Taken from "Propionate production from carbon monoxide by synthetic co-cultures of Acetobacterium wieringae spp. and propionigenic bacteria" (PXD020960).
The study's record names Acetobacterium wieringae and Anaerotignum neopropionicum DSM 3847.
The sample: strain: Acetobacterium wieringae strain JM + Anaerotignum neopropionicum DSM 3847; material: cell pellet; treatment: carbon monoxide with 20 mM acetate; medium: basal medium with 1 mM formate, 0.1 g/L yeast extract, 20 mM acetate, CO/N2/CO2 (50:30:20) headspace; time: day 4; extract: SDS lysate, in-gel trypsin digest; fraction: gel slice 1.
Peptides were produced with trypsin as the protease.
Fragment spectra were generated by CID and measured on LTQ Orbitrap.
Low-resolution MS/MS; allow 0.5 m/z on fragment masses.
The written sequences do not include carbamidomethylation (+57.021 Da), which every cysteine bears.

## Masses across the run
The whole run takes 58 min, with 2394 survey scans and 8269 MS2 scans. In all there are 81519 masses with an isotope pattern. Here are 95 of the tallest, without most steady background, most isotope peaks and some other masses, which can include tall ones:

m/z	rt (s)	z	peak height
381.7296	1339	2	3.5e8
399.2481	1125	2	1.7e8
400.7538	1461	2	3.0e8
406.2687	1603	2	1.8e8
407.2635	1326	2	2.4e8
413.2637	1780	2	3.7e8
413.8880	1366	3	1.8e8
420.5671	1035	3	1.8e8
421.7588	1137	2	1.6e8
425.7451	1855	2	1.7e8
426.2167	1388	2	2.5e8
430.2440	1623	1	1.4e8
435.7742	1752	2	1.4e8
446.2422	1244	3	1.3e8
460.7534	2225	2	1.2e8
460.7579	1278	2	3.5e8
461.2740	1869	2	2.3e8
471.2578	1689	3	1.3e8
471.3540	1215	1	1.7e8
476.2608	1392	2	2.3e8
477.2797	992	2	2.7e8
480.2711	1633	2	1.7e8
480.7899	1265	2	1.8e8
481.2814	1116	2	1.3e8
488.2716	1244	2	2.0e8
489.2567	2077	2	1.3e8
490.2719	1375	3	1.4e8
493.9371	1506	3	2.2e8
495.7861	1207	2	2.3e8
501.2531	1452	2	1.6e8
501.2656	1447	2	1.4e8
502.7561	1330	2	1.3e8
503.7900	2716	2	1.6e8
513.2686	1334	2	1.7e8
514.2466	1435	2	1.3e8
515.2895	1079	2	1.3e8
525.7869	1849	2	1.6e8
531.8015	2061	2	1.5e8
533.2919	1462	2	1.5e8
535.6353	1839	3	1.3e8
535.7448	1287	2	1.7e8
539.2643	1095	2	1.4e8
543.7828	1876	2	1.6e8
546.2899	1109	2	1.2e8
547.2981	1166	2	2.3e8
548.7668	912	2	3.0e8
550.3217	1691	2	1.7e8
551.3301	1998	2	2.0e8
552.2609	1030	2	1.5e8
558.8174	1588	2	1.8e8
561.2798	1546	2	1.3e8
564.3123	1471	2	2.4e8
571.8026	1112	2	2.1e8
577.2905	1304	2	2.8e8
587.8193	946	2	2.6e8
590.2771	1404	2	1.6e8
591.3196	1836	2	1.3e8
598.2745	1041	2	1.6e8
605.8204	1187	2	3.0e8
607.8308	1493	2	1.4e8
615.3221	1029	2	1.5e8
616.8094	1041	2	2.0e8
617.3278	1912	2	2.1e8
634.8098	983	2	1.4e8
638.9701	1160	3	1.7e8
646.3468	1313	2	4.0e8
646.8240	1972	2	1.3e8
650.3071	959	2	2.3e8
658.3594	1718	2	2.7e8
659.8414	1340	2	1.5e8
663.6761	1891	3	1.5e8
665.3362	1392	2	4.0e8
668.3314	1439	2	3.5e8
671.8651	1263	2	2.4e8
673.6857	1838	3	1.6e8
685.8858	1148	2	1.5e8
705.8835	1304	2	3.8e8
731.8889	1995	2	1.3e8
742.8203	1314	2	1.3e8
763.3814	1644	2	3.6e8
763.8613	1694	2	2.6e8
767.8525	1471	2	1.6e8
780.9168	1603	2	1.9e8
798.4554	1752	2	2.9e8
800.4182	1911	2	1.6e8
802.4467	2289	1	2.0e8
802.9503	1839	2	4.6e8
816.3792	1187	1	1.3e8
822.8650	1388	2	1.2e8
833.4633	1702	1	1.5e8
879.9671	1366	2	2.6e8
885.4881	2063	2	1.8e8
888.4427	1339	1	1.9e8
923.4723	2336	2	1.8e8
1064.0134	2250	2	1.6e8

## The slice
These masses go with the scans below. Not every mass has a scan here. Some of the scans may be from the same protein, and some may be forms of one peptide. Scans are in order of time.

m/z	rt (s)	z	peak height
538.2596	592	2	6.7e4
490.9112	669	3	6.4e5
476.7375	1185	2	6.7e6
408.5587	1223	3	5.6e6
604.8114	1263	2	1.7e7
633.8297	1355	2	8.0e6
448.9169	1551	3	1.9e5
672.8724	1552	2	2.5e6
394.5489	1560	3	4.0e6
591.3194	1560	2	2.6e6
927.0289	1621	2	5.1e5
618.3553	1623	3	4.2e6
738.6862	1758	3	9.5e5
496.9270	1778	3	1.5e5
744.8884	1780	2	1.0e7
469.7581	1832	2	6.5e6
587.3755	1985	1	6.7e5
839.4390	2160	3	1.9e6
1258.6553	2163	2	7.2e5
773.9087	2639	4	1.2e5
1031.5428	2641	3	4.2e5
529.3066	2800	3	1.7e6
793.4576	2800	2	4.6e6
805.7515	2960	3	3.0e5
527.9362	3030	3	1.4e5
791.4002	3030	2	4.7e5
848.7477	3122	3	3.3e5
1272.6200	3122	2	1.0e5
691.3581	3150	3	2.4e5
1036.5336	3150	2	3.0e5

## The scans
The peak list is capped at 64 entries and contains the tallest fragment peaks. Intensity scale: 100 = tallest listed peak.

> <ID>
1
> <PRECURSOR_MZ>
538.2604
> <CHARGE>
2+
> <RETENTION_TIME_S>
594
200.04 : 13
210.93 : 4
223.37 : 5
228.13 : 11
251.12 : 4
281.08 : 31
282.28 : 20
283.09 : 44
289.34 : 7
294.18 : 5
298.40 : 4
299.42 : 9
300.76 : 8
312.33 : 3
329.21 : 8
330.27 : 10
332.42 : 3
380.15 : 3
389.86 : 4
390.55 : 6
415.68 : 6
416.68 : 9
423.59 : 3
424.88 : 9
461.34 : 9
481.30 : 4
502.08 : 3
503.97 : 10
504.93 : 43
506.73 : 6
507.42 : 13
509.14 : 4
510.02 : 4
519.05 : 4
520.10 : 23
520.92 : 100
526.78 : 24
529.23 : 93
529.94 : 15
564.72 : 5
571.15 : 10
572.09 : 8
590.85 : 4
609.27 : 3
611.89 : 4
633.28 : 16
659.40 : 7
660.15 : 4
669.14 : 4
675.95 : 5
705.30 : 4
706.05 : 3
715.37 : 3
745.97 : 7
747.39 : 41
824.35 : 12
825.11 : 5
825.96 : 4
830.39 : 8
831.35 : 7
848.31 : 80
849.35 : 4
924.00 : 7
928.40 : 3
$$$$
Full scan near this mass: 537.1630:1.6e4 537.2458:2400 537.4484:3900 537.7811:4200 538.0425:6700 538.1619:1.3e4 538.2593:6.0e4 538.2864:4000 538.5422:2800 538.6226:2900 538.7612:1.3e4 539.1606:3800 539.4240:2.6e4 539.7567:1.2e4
Marked peaks:
  200.04 a2
  228.13 b2
  329.21 b3
  424.88 y8^2
  461.34 y4
  481.30 y9^2
  529.23 parent-H2O^2
  633.28 y6
  747.39 y7
  830.39 y8-H2O
  848.31 y8
  849.35 y8 isotope
Rank 1: NLTNGDATNR (confidence 99%)

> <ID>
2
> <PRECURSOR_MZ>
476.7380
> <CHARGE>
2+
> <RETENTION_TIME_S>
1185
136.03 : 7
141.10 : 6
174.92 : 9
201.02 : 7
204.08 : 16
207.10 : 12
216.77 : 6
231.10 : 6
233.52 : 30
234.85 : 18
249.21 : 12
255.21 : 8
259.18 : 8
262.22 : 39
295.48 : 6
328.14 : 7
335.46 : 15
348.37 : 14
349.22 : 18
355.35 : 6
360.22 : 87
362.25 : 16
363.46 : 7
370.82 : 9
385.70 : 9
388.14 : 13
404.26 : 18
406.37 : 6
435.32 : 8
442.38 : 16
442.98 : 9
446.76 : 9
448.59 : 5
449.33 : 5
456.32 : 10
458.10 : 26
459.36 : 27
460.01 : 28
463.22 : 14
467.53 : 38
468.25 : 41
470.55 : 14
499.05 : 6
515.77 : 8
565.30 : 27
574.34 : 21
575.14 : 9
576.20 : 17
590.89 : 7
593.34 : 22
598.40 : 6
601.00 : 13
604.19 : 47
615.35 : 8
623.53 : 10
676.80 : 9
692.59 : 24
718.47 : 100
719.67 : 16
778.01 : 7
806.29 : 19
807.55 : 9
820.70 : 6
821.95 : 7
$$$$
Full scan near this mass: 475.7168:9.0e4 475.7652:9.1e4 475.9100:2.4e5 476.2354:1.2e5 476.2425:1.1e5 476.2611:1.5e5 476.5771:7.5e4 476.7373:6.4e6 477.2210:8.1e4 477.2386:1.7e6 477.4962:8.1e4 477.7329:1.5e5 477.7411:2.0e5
Marked peaks: none made
Rank 1: unknown

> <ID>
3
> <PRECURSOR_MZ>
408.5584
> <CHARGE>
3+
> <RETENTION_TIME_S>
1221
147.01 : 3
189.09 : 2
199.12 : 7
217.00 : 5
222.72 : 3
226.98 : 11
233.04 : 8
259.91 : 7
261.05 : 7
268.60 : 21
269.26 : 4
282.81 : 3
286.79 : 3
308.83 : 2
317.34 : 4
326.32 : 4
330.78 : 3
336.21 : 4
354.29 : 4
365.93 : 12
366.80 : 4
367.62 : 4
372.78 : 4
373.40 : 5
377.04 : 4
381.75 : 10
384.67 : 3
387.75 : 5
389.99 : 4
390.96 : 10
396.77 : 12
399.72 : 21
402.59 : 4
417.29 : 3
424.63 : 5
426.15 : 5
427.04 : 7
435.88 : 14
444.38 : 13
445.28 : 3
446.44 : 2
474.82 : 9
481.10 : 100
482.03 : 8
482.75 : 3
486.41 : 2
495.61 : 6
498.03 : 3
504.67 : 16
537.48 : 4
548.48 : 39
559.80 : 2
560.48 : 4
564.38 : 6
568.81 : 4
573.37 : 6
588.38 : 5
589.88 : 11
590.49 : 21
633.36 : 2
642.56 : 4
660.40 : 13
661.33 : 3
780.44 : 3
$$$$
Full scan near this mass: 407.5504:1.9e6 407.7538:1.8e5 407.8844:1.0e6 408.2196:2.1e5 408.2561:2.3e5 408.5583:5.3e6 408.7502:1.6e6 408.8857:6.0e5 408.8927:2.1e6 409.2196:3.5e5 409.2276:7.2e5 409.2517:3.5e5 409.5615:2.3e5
Marked peaks:
  189.09 a2
  217.00 b2
  354.29 b3
  373.40 y3
  381.75 b7-H2O^2
  390.96 b7^2
  435.88 y8^2
  444.38 y4
  445.28 y4 isotope
  504.67 y9^2
  564.38 b5
  573.37 y5
  660.40 y6
  661.33 y6 isotope
  780.44 b7
Rank 1: SEHPLSEAIIK (confidence 99%)

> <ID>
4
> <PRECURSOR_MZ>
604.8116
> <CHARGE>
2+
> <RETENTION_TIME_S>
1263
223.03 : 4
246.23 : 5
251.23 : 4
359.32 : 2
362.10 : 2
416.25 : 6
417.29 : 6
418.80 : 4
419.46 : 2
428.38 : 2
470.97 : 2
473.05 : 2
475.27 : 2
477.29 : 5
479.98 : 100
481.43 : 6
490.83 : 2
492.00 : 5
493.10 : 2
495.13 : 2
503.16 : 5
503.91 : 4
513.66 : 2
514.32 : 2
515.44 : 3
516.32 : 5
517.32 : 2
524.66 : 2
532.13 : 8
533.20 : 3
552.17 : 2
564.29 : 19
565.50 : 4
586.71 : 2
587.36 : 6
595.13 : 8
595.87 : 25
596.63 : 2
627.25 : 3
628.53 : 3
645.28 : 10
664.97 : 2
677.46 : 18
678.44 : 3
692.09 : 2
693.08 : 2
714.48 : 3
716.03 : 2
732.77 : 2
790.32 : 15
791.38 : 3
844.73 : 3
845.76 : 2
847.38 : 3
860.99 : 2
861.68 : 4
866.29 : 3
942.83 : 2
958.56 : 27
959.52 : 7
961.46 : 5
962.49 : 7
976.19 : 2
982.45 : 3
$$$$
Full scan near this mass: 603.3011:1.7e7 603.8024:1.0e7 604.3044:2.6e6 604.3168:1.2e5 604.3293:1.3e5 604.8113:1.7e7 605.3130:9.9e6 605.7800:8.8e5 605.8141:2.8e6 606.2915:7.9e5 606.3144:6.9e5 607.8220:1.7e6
Marked peaks:
  223.03 a2
  251.23 b2
  477.29 y4
  479.98 y9^2
  532.13 b5
  533.20 b5 isotope
  564.29 y5
  595.87 parent-H2O^2
  645.28 b6
  677.46 y6
  678.44 y6 isotope
  714.48 b7-H2O
  790.32 y7
  791.38 y7 isotope
  847.38 b8
  958.56 y9
  959.52 y9 isotope
Rank 1: YSPALLSDQSK (confidence 99%)

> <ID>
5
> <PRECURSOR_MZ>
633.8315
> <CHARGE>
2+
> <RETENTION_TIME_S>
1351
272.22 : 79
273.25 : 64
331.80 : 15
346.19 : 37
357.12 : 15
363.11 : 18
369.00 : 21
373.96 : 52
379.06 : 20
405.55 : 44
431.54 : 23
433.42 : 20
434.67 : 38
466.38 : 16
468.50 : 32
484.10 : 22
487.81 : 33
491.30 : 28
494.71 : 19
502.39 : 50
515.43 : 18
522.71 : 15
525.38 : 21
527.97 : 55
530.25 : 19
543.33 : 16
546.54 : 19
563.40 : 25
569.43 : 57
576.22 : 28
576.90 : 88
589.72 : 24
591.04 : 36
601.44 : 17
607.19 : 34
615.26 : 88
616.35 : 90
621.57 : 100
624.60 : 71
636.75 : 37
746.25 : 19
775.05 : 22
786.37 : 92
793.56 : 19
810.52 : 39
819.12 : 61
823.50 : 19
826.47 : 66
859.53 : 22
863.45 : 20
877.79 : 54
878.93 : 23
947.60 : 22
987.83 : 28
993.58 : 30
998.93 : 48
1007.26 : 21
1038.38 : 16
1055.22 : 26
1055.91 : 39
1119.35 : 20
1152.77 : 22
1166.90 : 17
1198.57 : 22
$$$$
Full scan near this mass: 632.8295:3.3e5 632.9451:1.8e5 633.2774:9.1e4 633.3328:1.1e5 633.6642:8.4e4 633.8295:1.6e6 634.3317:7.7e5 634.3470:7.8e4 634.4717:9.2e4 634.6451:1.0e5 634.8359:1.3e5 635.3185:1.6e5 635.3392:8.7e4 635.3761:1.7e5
Marked peaks: none made
Rank 1: no peptide assigned

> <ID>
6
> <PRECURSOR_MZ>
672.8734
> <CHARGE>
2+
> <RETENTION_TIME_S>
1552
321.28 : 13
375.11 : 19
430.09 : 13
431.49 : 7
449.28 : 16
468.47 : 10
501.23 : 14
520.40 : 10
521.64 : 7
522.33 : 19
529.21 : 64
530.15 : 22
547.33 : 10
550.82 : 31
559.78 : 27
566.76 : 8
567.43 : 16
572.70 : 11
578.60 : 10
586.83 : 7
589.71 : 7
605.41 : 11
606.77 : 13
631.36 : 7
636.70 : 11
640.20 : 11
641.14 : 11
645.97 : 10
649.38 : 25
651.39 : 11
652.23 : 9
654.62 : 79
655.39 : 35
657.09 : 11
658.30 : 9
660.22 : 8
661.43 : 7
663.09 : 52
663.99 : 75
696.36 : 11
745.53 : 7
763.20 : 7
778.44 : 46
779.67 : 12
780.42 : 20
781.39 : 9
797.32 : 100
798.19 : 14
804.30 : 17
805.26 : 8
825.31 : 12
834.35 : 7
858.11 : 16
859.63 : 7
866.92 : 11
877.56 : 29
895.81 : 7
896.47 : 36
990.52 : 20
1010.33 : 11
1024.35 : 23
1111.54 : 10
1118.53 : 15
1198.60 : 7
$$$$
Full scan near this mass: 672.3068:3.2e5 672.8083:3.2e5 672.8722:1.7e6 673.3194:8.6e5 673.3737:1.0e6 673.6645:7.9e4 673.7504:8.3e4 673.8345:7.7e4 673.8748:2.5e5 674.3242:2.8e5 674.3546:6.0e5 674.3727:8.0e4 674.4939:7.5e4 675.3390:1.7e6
Marked peaks:
  321.28 y3
  449.28 y4
  468.47 b4
  520.40 y5
  550.82 y10-H2O^2
  559.78 y10^2
  567.43 b5
  631.36 y6-H2O
  649.38 y6
  663.99 parent-H2O^2
  696.36 b6
  778.44 y7
  877.56 y8
  896.47 b8
  990.52 y9
  1111.54 b10
  1118.53 y10
  1198.60 b11
Rank 1: IIQLVEEAQSSK (confidence 99%)

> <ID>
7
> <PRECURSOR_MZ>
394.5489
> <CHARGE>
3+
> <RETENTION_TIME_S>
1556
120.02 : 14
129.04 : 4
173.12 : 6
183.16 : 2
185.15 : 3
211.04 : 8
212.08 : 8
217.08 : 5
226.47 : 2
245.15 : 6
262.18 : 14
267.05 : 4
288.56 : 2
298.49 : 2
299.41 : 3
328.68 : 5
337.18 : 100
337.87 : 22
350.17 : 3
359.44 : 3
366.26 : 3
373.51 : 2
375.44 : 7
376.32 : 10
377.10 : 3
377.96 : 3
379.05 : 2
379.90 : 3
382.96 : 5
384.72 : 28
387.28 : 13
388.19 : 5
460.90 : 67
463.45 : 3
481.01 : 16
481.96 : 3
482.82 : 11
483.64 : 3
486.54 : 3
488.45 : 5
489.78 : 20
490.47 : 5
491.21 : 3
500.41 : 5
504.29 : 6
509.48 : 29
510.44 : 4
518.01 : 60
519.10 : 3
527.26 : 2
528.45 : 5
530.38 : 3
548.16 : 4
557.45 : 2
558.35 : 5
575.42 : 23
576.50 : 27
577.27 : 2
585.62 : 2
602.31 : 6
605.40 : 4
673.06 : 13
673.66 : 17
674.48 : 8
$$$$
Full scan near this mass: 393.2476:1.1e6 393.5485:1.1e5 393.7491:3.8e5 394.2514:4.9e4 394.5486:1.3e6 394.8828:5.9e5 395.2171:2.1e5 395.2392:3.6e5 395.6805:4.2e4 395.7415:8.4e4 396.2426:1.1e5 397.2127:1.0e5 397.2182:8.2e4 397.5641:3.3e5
Marked peaks:
  120.02 immonium F
  262.18 y2 or b2
  337.87 y6^2
  387.28 y7^2
  460.90 y8^2 or b8^2
  504.29 y4
  509.48 b9-H2O^2 or y9-NH3^2
  518.01 y9^2
Rank 1: FNFVGLNKDK (confidence 99%)

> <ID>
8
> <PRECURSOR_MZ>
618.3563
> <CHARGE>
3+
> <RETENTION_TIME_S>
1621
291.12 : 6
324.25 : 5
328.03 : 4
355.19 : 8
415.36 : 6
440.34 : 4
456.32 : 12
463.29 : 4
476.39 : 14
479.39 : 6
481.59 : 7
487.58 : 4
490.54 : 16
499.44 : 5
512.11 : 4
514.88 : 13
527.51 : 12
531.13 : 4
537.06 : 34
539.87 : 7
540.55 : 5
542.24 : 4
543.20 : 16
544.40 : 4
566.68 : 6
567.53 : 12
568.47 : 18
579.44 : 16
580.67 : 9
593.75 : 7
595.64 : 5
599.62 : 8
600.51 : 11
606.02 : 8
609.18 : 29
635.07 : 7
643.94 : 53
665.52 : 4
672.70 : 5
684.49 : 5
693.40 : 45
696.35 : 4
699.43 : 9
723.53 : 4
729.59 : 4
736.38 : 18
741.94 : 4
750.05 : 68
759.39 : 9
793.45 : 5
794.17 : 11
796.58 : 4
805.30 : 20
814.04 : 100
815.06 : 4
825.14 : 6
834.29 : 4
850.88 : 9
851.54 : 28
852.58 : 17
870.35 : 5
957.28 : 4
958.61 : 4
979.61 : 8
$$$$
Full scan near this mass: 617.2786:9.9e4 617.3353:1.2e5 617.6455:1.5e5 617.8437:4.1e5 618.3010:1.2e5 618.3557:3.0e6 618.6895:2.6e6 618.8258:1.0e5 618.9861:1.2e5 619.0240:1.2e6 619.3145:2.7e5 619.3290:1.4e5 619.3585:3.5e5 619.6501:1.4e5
Marked peaks:
  355.19 b3
  415.36 y8^2
  456.32 y4
  479.39 y9^2
  514.88 y10^2
  527.51 y5
  543.20 y15^3
  567.53 b5
  579.44 y11^2
  643.94 y12^2
  693.40 y13^2
  699.43 b13^2
  750.05 y14^2
  814.04 y15^2
Rank 1: IIQLVEEAQSSKAPIAR (confidence 99%)

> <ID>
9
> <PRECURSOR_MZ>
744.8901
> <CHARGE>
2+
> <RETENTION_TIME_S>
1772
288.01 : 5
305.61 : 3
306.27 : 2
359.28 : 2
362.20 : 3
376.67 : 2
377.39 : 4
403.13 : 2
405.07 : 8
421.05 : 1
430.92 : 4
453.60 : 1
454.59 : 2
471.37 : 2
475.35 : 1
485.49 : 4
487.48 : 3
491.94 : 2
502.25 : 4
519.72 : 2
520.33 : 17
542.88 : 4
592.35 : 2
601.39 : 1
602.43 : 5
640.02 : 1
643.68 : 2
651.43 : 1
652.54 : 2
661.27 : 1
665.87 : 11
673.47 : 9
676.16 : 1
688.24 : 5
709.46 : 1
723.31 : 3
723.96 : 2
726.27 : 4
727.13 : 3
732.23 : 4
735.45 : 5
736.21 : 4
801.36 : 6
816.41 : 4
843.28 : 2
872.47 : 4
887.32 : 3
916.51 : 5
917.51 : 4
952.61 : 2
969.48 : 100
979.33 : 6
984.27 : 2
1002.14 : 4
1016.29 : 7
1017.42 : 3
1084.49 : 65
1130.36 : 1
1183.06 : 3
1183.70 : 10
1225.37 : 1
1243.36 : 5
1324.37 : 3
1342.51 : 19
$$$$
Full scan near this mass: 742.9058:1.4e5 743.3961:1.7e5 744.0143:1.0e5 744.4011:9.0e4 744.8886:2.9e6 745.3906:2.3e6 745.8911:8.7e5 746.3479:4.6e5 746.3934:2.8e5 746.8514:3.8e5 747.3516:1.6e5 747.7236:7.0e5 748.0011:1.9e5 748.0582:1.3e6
Marked peaks:
  288.01 b3-H2O
  405.07 b4
  485.49 y9^2
  487.48 y4
  502.25 b5-H2O
  520.33 b5
  542.88 y10^2
  602.43 y5
  665.87 y12^2
  673.47 y6
  688.24 b7
  801.36 y7
  816.41 b8
  872.47 y8
  887.32 b9
  969.48 y9
  1084.49 y10
  1183.70 y11
  1243.36 b12
  1342.51 b13
Rank 1: ASFVDPAQADQLVK (confidence 99%)

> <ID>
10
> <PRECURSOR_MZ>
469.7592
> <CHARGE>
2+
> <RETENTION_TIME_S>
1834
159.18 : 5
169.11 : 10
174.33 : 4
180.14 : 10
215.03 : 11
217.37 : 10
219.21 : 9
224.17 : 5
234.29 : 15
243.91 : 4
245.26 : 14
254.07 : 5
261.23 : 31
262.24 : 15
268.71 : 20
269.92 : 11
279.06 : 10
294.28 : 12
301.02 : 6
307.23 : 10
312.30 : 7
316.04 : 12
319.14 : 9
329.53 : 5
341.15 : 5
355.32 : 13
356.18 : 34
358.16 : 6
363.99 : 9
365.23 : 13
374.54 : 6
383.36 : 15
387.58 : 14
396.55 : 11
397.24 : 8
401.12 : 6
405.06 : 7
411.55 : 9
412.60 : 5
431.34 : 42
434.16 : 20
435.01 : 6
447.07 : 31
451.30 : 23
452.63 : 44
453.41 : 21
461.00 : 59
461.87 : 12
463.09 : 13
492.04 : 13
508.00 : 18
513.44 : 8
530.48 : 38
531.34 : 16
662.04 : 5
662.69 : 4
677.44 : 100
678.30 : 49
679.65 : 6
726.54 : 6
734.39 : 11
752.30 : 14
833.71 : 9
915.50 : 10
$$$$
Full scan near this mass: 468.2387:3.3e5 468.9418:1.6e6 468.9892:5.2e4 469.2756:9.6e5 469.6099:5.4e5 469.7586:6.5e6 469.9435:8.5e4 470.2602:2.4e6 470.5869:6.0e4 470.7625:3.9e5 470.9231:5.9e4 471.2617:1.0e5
Marked peaks:
  234.29 a2
  245.26 b2-NH3
  261.23 y2
  356.18 y3-H2O
  374.54 y3
  396.55 y7^2
  431.34 y4
  461.00 parent-H2O^2
  513.44 y5-NH3
  530.48 y5
  531.34 y5 isotope
  677.44 y6
  678.30 y6 isotope
Rank 1: FNFVGLNK (confidence 99%)

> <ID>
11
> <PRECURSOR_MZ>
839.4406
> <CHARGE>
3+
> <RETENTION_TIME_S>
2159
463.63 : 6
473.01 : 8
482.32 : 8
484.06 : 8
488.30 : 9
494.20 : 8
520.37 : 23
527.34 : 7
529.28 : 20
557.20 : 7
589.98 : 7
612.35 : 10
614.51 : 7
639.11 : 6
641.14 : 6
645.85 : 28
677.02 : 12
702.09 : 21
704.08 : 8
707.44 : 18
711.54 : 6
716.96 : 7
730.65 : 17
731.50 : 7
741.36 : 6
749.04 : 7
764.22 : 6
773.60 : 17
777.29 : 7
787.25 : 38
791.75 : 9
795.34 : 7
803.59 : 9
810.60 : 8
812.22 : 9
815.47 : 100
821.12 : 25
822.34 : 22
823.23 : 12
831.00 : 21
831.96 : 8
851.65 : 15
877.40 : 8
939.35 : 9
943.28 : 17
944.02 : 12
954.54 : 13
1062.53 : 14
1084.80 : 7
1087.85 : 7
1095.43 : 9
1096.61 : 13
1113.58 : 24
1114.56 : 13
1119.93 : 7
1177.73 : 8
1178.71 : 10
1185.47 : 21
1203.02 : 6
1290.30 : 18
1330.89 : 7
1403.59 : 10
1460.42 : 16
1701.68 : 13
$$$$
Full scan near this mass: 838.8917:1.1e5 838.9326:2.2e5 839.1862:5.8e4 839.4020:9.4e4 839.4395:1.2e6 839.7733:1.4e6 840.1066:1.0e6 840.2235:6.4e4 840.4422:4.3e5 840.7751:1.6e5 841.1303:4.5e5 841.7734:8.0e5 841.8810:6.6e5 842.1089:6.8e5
Marked peaks:
  529.28 y5-H2O or y10^2
  557.20 y11^2
  645.85 b12^2
  702.09 b13^2
  730.65 b14^2
  749.04 b7
  787.25 b15^2
  815.47 y8
  851.65 b16^2
  877.40 b8
  943.28 y9
  1095.43 y11-H2O
  1113.58 y11
  1114.56 y11 isotope
  1119.93 b22-H2O^2
  1185.47 b23^2
  1290.30 b12
  1403.59 b13
  1460.42 b14
  1701.68 b16
Rank 1: VGLDSYNQDANIIGIQPNGSTVIK (confidence 90%)

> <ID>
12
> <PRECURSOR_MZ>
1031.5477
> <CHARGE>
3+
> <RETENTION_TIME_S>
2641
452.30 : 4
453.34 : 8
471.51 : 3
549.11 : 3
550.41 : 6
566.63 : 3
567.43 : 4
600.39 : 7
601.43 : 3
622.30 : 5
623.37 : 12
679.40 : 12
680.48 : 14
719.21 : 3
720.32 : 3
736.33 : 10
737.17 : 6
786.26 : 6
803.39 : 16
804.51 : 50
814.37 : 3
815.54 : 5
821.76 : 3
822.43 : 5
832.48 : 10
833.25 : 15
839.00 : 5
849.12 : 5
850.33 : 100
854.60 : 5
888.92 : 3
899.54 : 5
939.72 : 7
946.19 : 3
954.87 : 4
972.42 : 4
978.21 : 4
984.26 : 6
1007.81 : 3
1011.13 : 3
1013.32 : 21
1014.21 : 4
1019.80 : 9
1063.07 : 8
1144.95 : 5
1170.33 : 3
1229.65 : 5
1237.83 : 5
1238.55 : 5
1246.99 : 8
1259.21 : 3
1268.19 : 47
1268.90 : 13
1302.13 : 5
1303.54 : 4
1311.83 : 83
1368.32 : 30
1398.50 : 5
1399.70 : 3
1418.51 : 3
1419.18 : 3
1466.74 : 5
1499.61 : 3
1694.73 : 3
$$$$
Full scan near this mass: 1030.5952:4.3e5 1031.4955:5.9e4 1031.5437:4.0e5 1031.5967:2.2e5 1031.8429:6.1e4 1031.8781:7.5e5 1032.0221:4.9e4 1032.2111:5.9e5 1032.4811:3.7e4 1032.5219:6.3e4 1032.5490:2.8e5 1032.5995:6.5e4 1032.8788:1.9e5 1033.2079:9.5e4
Marked peaks:
  453.34 b6-H2O
  600.39 y6
  601.43 y6 isotope
  680.48 y19^3
  736.33 b9-H2O
  737.17 b9-H2O isotope
  899.54 y9
  1019.80 y19^2
  1063.07 y20^2
  1170.33 y22^2
  1268.19 y24^2
  1311.83 y25^2
  1368.32 y26^2
  1694.73 b18
Rank 1: AAGGTISPVTISGVHMNTPWTDISVPTVVGK (confidence 90%)

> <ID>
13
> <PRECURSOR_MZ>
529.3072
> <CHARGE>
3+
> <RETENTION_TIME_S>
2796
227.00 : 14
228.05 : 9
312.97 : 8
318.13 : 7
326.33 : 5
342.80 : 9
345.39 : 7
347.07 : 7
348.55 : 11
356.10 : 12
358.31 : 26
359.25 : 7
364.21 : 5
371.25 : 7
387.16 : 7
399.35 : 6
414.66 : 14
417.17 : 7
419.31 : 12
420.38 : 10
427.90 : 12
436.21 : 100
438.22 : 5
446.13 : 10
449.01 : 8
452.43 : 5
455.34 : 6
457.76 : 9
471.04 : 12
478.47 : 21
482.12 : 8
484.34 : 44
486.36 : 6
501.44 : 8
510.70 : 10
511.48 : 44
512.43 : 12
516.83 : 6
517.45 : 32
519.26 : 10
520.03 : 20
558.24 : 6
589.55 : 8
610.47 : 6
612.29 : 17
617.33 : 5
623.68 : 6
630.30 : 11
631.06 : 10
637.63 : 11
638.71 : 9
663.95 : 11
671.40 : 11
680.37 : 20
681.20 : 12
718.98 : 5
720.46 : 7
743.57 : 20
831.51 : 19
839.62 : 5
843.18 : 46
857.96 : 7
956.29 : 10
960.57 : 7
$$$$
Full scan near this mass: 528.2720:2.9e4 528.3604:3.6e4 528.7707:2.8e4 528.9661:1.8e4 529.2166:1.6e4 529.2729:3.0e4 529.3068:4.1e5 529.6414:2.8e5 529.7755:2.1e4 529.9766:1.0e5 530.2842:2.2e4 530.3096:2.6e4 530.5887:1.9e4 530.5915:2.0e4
Marked peaks:
  227.00 b2
  326.33 b3
  371.25 y3-H2O
  517.45 y4
  612.29 y5-H2O
  630.30 y5
  663.95 b12^2
  680.37 y12^2
  720.46 b13^2
  743.57 y6
  843.18 b8
  956.29 b9
Rank 1: LIVDTTAELIQELK (confidence 90%)

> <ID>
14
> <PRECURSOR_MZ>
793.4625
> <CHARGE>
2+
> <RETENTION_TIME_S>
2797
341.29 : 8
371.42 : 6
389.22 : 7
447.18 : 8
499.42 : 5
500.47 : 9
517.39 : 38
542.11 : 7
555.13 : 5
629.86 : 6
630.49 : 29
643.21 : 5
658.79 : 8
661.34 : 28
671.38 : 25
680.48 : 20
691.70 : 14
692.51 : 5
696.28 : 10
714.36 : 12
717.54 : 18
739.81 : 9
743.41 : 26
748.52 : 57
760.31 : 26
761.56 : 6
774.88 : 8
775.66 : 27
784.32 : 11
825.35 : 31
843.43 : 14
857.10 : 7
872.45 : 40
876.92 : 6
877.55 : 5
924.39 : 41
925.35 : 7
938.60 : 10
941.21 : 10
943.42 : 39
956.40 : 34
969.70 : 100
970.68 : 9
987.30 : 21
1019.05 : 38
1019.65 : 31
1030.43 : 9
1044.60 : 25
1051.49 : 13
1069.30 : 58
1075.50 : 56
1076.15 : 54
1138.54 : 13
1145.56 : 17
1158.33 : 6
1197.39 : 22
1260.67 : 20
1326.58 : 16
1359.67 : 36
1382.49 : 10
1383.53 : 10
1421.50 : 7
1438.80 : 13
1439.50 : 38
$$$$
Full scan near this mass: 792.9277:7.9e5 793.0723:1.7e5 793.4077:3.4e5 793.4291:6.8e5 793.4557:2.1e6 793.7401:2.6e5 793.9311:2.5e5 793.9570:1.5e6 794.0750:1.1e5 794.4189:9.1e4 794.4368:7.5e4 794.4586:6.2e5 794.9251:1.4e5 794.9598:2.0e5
The same neutral mass as scan 13, in a different charge state and at about the same time. Shared peaks include that scan's b8, b9, y4, y5, y6 and y12^2.
Marked peaks:
  389.22 y3
  499.42 y4-H2O
  517.39 y4
  542.11 b5
  630.49 y5
  643.21 b6
  680.48 y12^2
  696.28 b7-H2O
  714.36 b7
  743.41 y6
  784.32 parent-H2O^2
  825.35 b8-H2O
  843.43 b8
  872.45 y7
  938.60 b9-H2O
  943.42 y8
  956.40 b9
  1044.60 y9
  1051.49 b10-H2O
  1145.56 y10
  1197.39 b11
  1260.67 y11
  1326.58 b12
  1359.67 y12
  1439.50 b13
Rank 1: LIVDTTAELIQELK (confidence 90%)

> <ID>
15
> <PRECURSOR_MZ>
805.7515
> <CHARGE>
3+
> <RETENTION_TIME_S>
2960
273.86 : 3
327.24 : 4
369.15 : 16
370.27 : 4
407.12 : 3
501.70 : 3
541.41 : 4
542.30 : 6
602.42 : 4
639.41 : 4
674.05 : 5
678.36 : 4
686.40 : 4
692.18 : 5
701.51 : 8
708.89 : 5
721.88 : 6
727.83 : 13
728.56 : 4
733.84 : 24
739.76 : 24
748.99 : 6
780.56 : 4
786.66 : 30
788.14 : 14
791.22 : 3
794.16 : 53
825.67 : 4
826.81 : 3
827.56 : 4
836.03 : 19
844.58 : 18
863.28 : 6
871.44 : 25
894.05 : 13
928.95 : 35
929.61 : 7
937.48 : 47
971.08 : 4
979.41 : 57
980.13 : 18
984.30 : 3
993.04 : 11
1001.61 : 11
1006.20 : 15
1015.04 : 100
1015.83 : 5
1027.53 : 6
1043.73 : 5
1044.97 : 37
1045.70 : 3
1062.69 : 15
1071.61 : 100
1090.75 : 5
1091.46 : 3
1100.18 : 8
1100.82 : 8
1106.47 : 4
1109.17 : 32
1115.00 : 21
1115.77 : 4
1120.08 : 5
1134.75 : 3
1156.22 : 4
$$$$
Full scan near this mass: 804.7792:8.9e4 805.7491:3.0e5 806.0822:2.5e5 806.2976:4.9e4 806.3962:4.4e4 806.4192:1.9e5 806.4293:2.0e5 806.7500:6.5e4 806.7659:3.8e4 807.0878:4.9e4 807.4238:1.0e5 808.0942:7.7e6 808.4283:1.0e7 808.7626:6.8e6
Marked peaks:
  541.41 b5-H2O
  686.40 y12^2
  701.51 y6
  786.66 y14^2
  836.03 y15^2
  844.58 b8
  871.44 y16^2
  928.95 y17^2
  979.41 y18^2
  1006.20 y19-H2O^2
  1015.04 y19^2
  1062.69 y20-H2O^2
  1071.61 y20^2
  1115.00 y21^2
Rank 1: WSIATDAVEALTDEVIPNKNTK (confidence 99%)

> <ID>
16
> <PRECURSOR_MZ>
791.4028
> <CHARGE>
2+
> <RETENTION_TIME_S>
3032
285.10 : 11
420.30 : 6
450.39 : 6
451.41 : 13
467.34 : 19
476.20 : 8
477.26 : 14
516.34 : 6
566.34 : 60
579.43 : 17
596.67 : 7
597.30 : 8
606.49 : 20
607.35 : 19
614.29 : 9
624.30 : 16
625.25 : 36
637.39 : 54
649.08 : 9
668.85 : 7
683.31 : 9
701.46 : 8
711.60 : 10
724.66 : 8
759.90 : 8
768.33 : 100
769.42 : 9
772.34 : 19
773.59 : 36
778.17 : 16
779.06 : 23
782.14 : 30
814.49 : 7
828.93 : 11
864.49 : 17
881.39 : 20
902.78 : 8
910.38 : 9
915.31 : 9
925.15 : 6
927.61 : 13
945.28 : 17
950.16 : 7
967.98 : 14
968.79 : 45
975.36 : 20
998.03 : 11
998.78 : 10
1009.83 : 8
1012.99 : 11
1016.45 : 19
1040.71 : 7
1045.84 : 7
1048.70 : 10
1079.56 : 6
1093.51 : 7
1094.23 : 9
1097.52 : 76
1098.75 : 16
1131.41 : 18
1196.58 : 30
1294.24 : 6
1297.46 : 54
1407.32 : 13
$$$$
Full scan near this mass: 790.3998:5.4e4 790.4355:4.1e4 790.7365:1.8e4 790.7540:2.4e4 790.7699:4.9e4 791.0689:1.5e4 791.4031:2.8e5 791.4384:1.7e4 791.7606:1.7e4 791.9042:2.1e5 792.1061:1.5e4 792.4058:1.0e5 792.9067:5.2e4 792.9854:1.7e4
Marked peaks:
  285.10 b3
  451.41 y3
  467.34 b5-H2O
  566.34 y4
  597.30 b6-NH3
  614.29 b6
  637.39 y5
  683.31 b7-H2O
  701.46 b7
  768.33 y6
  769.42 y6 isotope
  814.49 b8
  864.49 y7-NH3
  881.39 y7
  945.28 b9
  968.79 y8
  1016.45 b10
  1079.56 y9-H2O
  1097.52 y9
  1131.41 b11
  1196.58 y10
  1297.46 y11
Rank 1: NGLTVESIMADYLR (confidence 99%)

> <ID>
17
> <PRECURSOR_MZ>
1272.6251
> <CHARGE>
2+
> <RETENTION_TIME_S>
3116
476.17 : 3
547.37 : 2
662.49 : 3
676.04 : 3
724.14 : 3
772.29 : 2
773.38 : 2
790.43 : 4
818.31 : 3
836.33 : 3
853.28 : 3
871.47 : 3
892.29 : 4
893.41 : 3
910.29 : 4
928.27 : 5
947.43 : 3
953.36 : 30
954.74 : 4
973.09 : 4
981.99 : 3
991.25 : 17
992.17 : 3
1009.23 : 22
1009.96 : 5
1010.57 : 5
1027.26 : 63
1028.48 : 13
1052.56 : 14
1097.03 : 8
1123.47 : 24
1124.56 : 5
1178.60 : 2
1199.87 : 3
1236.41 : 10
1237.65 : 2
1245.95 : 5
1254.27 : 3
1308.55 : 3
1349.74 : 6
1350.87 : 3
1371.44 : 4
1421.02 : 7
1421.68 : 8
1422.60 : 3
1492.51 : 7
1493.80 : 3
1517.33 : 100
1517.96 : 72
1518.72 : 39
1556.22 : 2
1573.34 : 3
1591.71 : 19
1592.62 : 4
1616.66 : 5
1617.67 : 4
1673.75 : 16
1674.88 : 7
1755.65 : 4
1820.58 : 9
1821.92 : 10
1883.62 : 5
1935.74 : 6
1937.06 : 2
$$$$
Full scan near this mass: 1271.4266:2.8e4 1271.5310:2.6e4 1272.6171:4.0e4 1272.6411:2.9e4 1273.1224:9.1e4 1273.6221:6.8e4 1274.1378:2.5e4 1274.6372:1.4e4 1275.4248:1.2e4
Marked peaks:
  476.17 y5
  547.37 y6
  724.14 b6
  772.29 y8-H2O
  773.38 y8-NH3
  790.43 y8
  853.28 b7-H2O
  910.29 b8-H2O
  928.27 b8
  953.36 y9
  1009.23 b9-H2O
  1027.26 b9
  1052.56 y10
  1097.03 y21^2
  1123.47 y11
  1236.41 y12
  1308.55 b12
  1349.74 y13
  1350.87 y13 isotope
  1421.68 b13
  1422.60 b13 isotope
  1492.51 b14
  1517.33 y15
  1591.71 b15
  1592.62 b15 isotope
  1616.66 y16
  1617.67 y16 isotope
  1673.75 y17
  1674.88 y17 isotope
  1820.58 y18
Rank 1: STYQEDFGVPALIAVYQDASGNAK (confidence 99%)

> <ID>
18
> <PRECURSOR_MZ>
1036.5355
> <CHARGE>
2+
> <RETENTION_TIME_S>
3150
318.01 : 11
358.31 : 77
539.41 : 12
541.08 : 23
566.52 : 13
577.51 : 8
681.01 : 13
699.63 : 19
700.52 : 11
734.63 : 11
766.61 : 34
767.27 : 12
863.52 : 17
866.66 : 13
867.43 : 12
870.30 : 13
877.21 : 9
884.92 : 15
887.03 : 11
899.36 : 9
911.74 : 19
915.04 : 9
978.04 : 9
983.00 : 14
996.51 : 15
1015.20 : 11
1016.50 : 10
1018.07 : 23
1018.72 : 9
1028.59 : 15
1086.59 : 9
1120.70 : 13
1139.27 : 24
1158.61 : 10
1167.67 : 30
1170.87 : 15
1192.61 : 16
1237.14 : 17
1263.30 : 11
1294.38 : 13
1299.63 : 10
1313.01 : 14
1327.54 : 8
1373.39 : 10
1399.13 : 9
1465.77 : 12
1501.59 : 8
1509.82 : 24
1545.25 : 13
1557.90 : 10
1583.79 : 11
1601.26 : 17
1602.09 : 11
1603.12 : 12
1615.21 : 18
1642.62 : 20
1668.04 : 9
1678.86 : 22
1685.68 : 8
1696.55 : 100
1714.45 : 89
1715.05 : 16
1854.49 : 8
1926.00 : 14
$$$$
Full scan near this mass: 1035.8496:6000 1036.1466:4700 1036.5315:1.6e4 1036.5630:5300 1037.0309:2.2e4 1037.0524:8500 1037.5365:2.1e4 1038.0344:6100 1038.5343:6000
Marked peaks:
  358.31 y3
  699.63 y6
  700.52 y6 isotope
  1028.59 y9
  1583.79 b15-H2O
  1715.05 b16
  1926.00 b18
Rank 1: WSIATDAVEALTDEVIPNK (confidence 99%)

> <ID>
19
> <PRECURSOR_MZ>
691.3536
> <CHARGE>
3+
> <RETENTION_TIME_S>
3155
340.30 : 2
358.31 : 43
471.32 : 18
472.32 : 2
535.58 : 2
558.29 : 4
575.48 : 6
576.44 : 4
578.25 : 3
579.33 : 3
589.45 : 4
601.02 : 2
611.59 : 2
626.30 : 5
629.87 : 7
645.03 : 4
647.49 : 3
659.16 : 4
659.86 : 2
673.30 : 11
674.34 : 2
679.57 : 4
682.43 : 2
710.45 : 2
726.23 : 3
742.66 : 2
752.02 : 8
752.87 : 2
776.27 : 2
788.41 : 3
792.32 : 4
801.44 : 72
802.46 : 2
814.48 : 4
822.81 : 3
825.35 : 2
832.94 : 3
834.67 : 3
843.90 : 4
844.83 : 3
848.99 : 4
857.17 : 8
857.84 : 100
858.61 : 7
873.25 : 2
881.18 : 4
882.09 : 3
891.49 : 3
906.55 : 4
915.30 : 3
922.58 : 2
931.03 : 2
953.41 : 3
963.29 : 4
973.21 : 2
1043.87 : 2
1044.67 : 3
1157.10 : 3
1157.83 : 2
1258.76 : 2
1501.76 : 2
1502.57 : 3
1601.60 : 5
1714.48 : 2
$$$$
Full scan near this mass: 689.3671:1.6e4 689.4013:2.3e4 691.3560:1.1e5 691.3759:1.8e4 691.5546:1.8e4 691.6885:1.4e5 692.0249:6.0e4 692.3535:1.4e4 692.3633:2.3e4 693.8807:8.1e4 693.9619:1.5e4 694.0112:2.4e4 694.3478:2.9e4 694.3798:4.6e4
Marked peaks:
  358.31 y3
  471.32 y4
  472.32 y4 isotope
  629.87 b12^2
  682.43 y6-NH3
  752.02 b14^2
  801.44 b15^2
  814.48 y7
  848.99 b16-H2O^2
  857.84 b16^2
  906.55 b17^2
  1044.67 b10
  1258.76 b12
  1502.57 b14
  1601.60 b15
Rank 1: WSIATDAVEALTDEVIPNK (confidence 99%)

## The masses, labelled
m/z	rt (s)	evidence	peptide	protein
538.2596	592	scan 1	NLTNGDATNR	Cellulosome-anchoring protein (A0A136WF80)
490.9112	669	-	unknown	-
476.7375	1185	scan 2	unknown	-
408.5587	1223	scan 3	SEHPLSEAIIK	Copper-exporting P-type ATPase (A0ABY6HJ57)
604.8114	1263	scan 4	YSPALLSDQSK	Cellulosome-anchoring protein (A0A136WF80)
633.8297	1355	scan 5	unknown	-
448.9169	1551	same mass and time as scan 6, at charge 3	IIQLVEEAQSSK	Copper-exporting P-type ATPase (A0ABY6HJ57)
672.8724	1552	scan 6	IIQLVEEAQSSK	Copper-exporting P-type ATPase (A0ABY6HJ57)
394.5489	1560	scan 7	FNFVGLNKDK	Cellulosome-anchoring protein (A0A136WF80)
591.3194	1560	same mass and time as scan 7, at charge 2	FNFVGLNKDK	Cellulosome-anchoring protein (A0A136WF80)
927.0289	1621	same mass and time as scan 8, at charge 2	IIQLVEEAQSSKAPIAR	Copper-exporting P-type ATPase (A0ABY6HJ57)
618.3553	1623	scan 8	IIQLVEEAQSSKAPIAR	Copper-exporting P-type ATPase (A0ABY6HJ57)
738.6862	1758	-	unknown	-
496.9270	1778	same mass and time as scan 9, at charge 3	ASFVDPAQADQLVK	Cellulosome-anchoring protein (A0A136WF80)
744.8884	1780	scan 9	ASFVDPAQADQLVK	Cellulosome-anchoring protein (A0A136WF80)
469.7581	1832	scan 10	FNFVGLNK	Cellulosome-anchoring protein (A0A136WF80)
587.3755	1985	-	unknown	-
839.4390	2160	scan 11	VGLDSYNQDANIIGIQPNGSTVIK	Cellulosome-anchoring protein (A0A136WF80)
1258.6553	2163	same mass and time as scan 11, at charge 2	VGLDSYNQDANIIGIQPNGSTVIK	Cellulosome-anchoring protein (A0A136WF80)
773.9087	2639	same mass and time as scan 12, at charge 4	AAGGTISPVTISGVHMNTPWTDISVPTVVGK	Cellulosome-anchoring protein (A0A136WF80)
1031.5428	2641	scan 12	AAGGTISPVTISGVHMNTPWTDISVPTVVGK	Cellulosome-anchoring protein (A0A136WF80)
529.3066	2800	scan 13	LIVDTTAELIQELK	Cellulosome-anchoring protein (A0A136WF80)
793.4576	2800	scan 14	LIVDTTAELIQELK	Cellulosome-anchoring protein (A0A136WF80)
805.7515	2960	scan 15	WSIATDAVEALTDEVIPNKNTK	Cellulosome-anchoring protein (A0A136WF80)
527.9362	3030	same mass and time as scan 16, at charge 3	NGLTVESIMADYLR	Copper-exporting P-type ATPase (A0ABY6HJ57)
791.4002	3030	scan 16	NGLTVESIMADYLR	Copper-exporting P-type ATPase (A0ABY6HJ57)
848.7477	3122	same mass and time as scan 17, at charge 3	STYQEDFGVPALIAVYQDASGNAK	ilvC
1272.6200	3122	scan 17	STYQEDFGVPALIAVYQDASGNAK	ilvC
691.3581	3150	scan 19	WSIATDAVEALTDEVIPNK	Cellulosome-anchoring protein (A0A136WF80)
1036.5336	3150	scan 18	WSIATDAVEALTDEVIPNK	Cellulosome-anchoring protein (A0A136WF80)

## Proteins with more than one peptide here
- Scans 1, 4, 7, 9, 10, 11, 12, 13, 14, 15, 18 and 19: 10 peptides of Cellulosome-anchoring protein (ancA_4, A0A136WF80, Anaerotignum neopropionicum). These scans cover residues 156-177, 285-294, 444-467, 576-599, 812-822, 1166-1196 and 1294-1307 of its 1817 residues.
- Scans 3, 6, 8 and 16: 4 peptides of Copper-exporting P-type ATPase (LNN31_05620, A0ABY6HJ57). These scans cover residues 340-356, 484-494 and 537-550 of its 860 residues.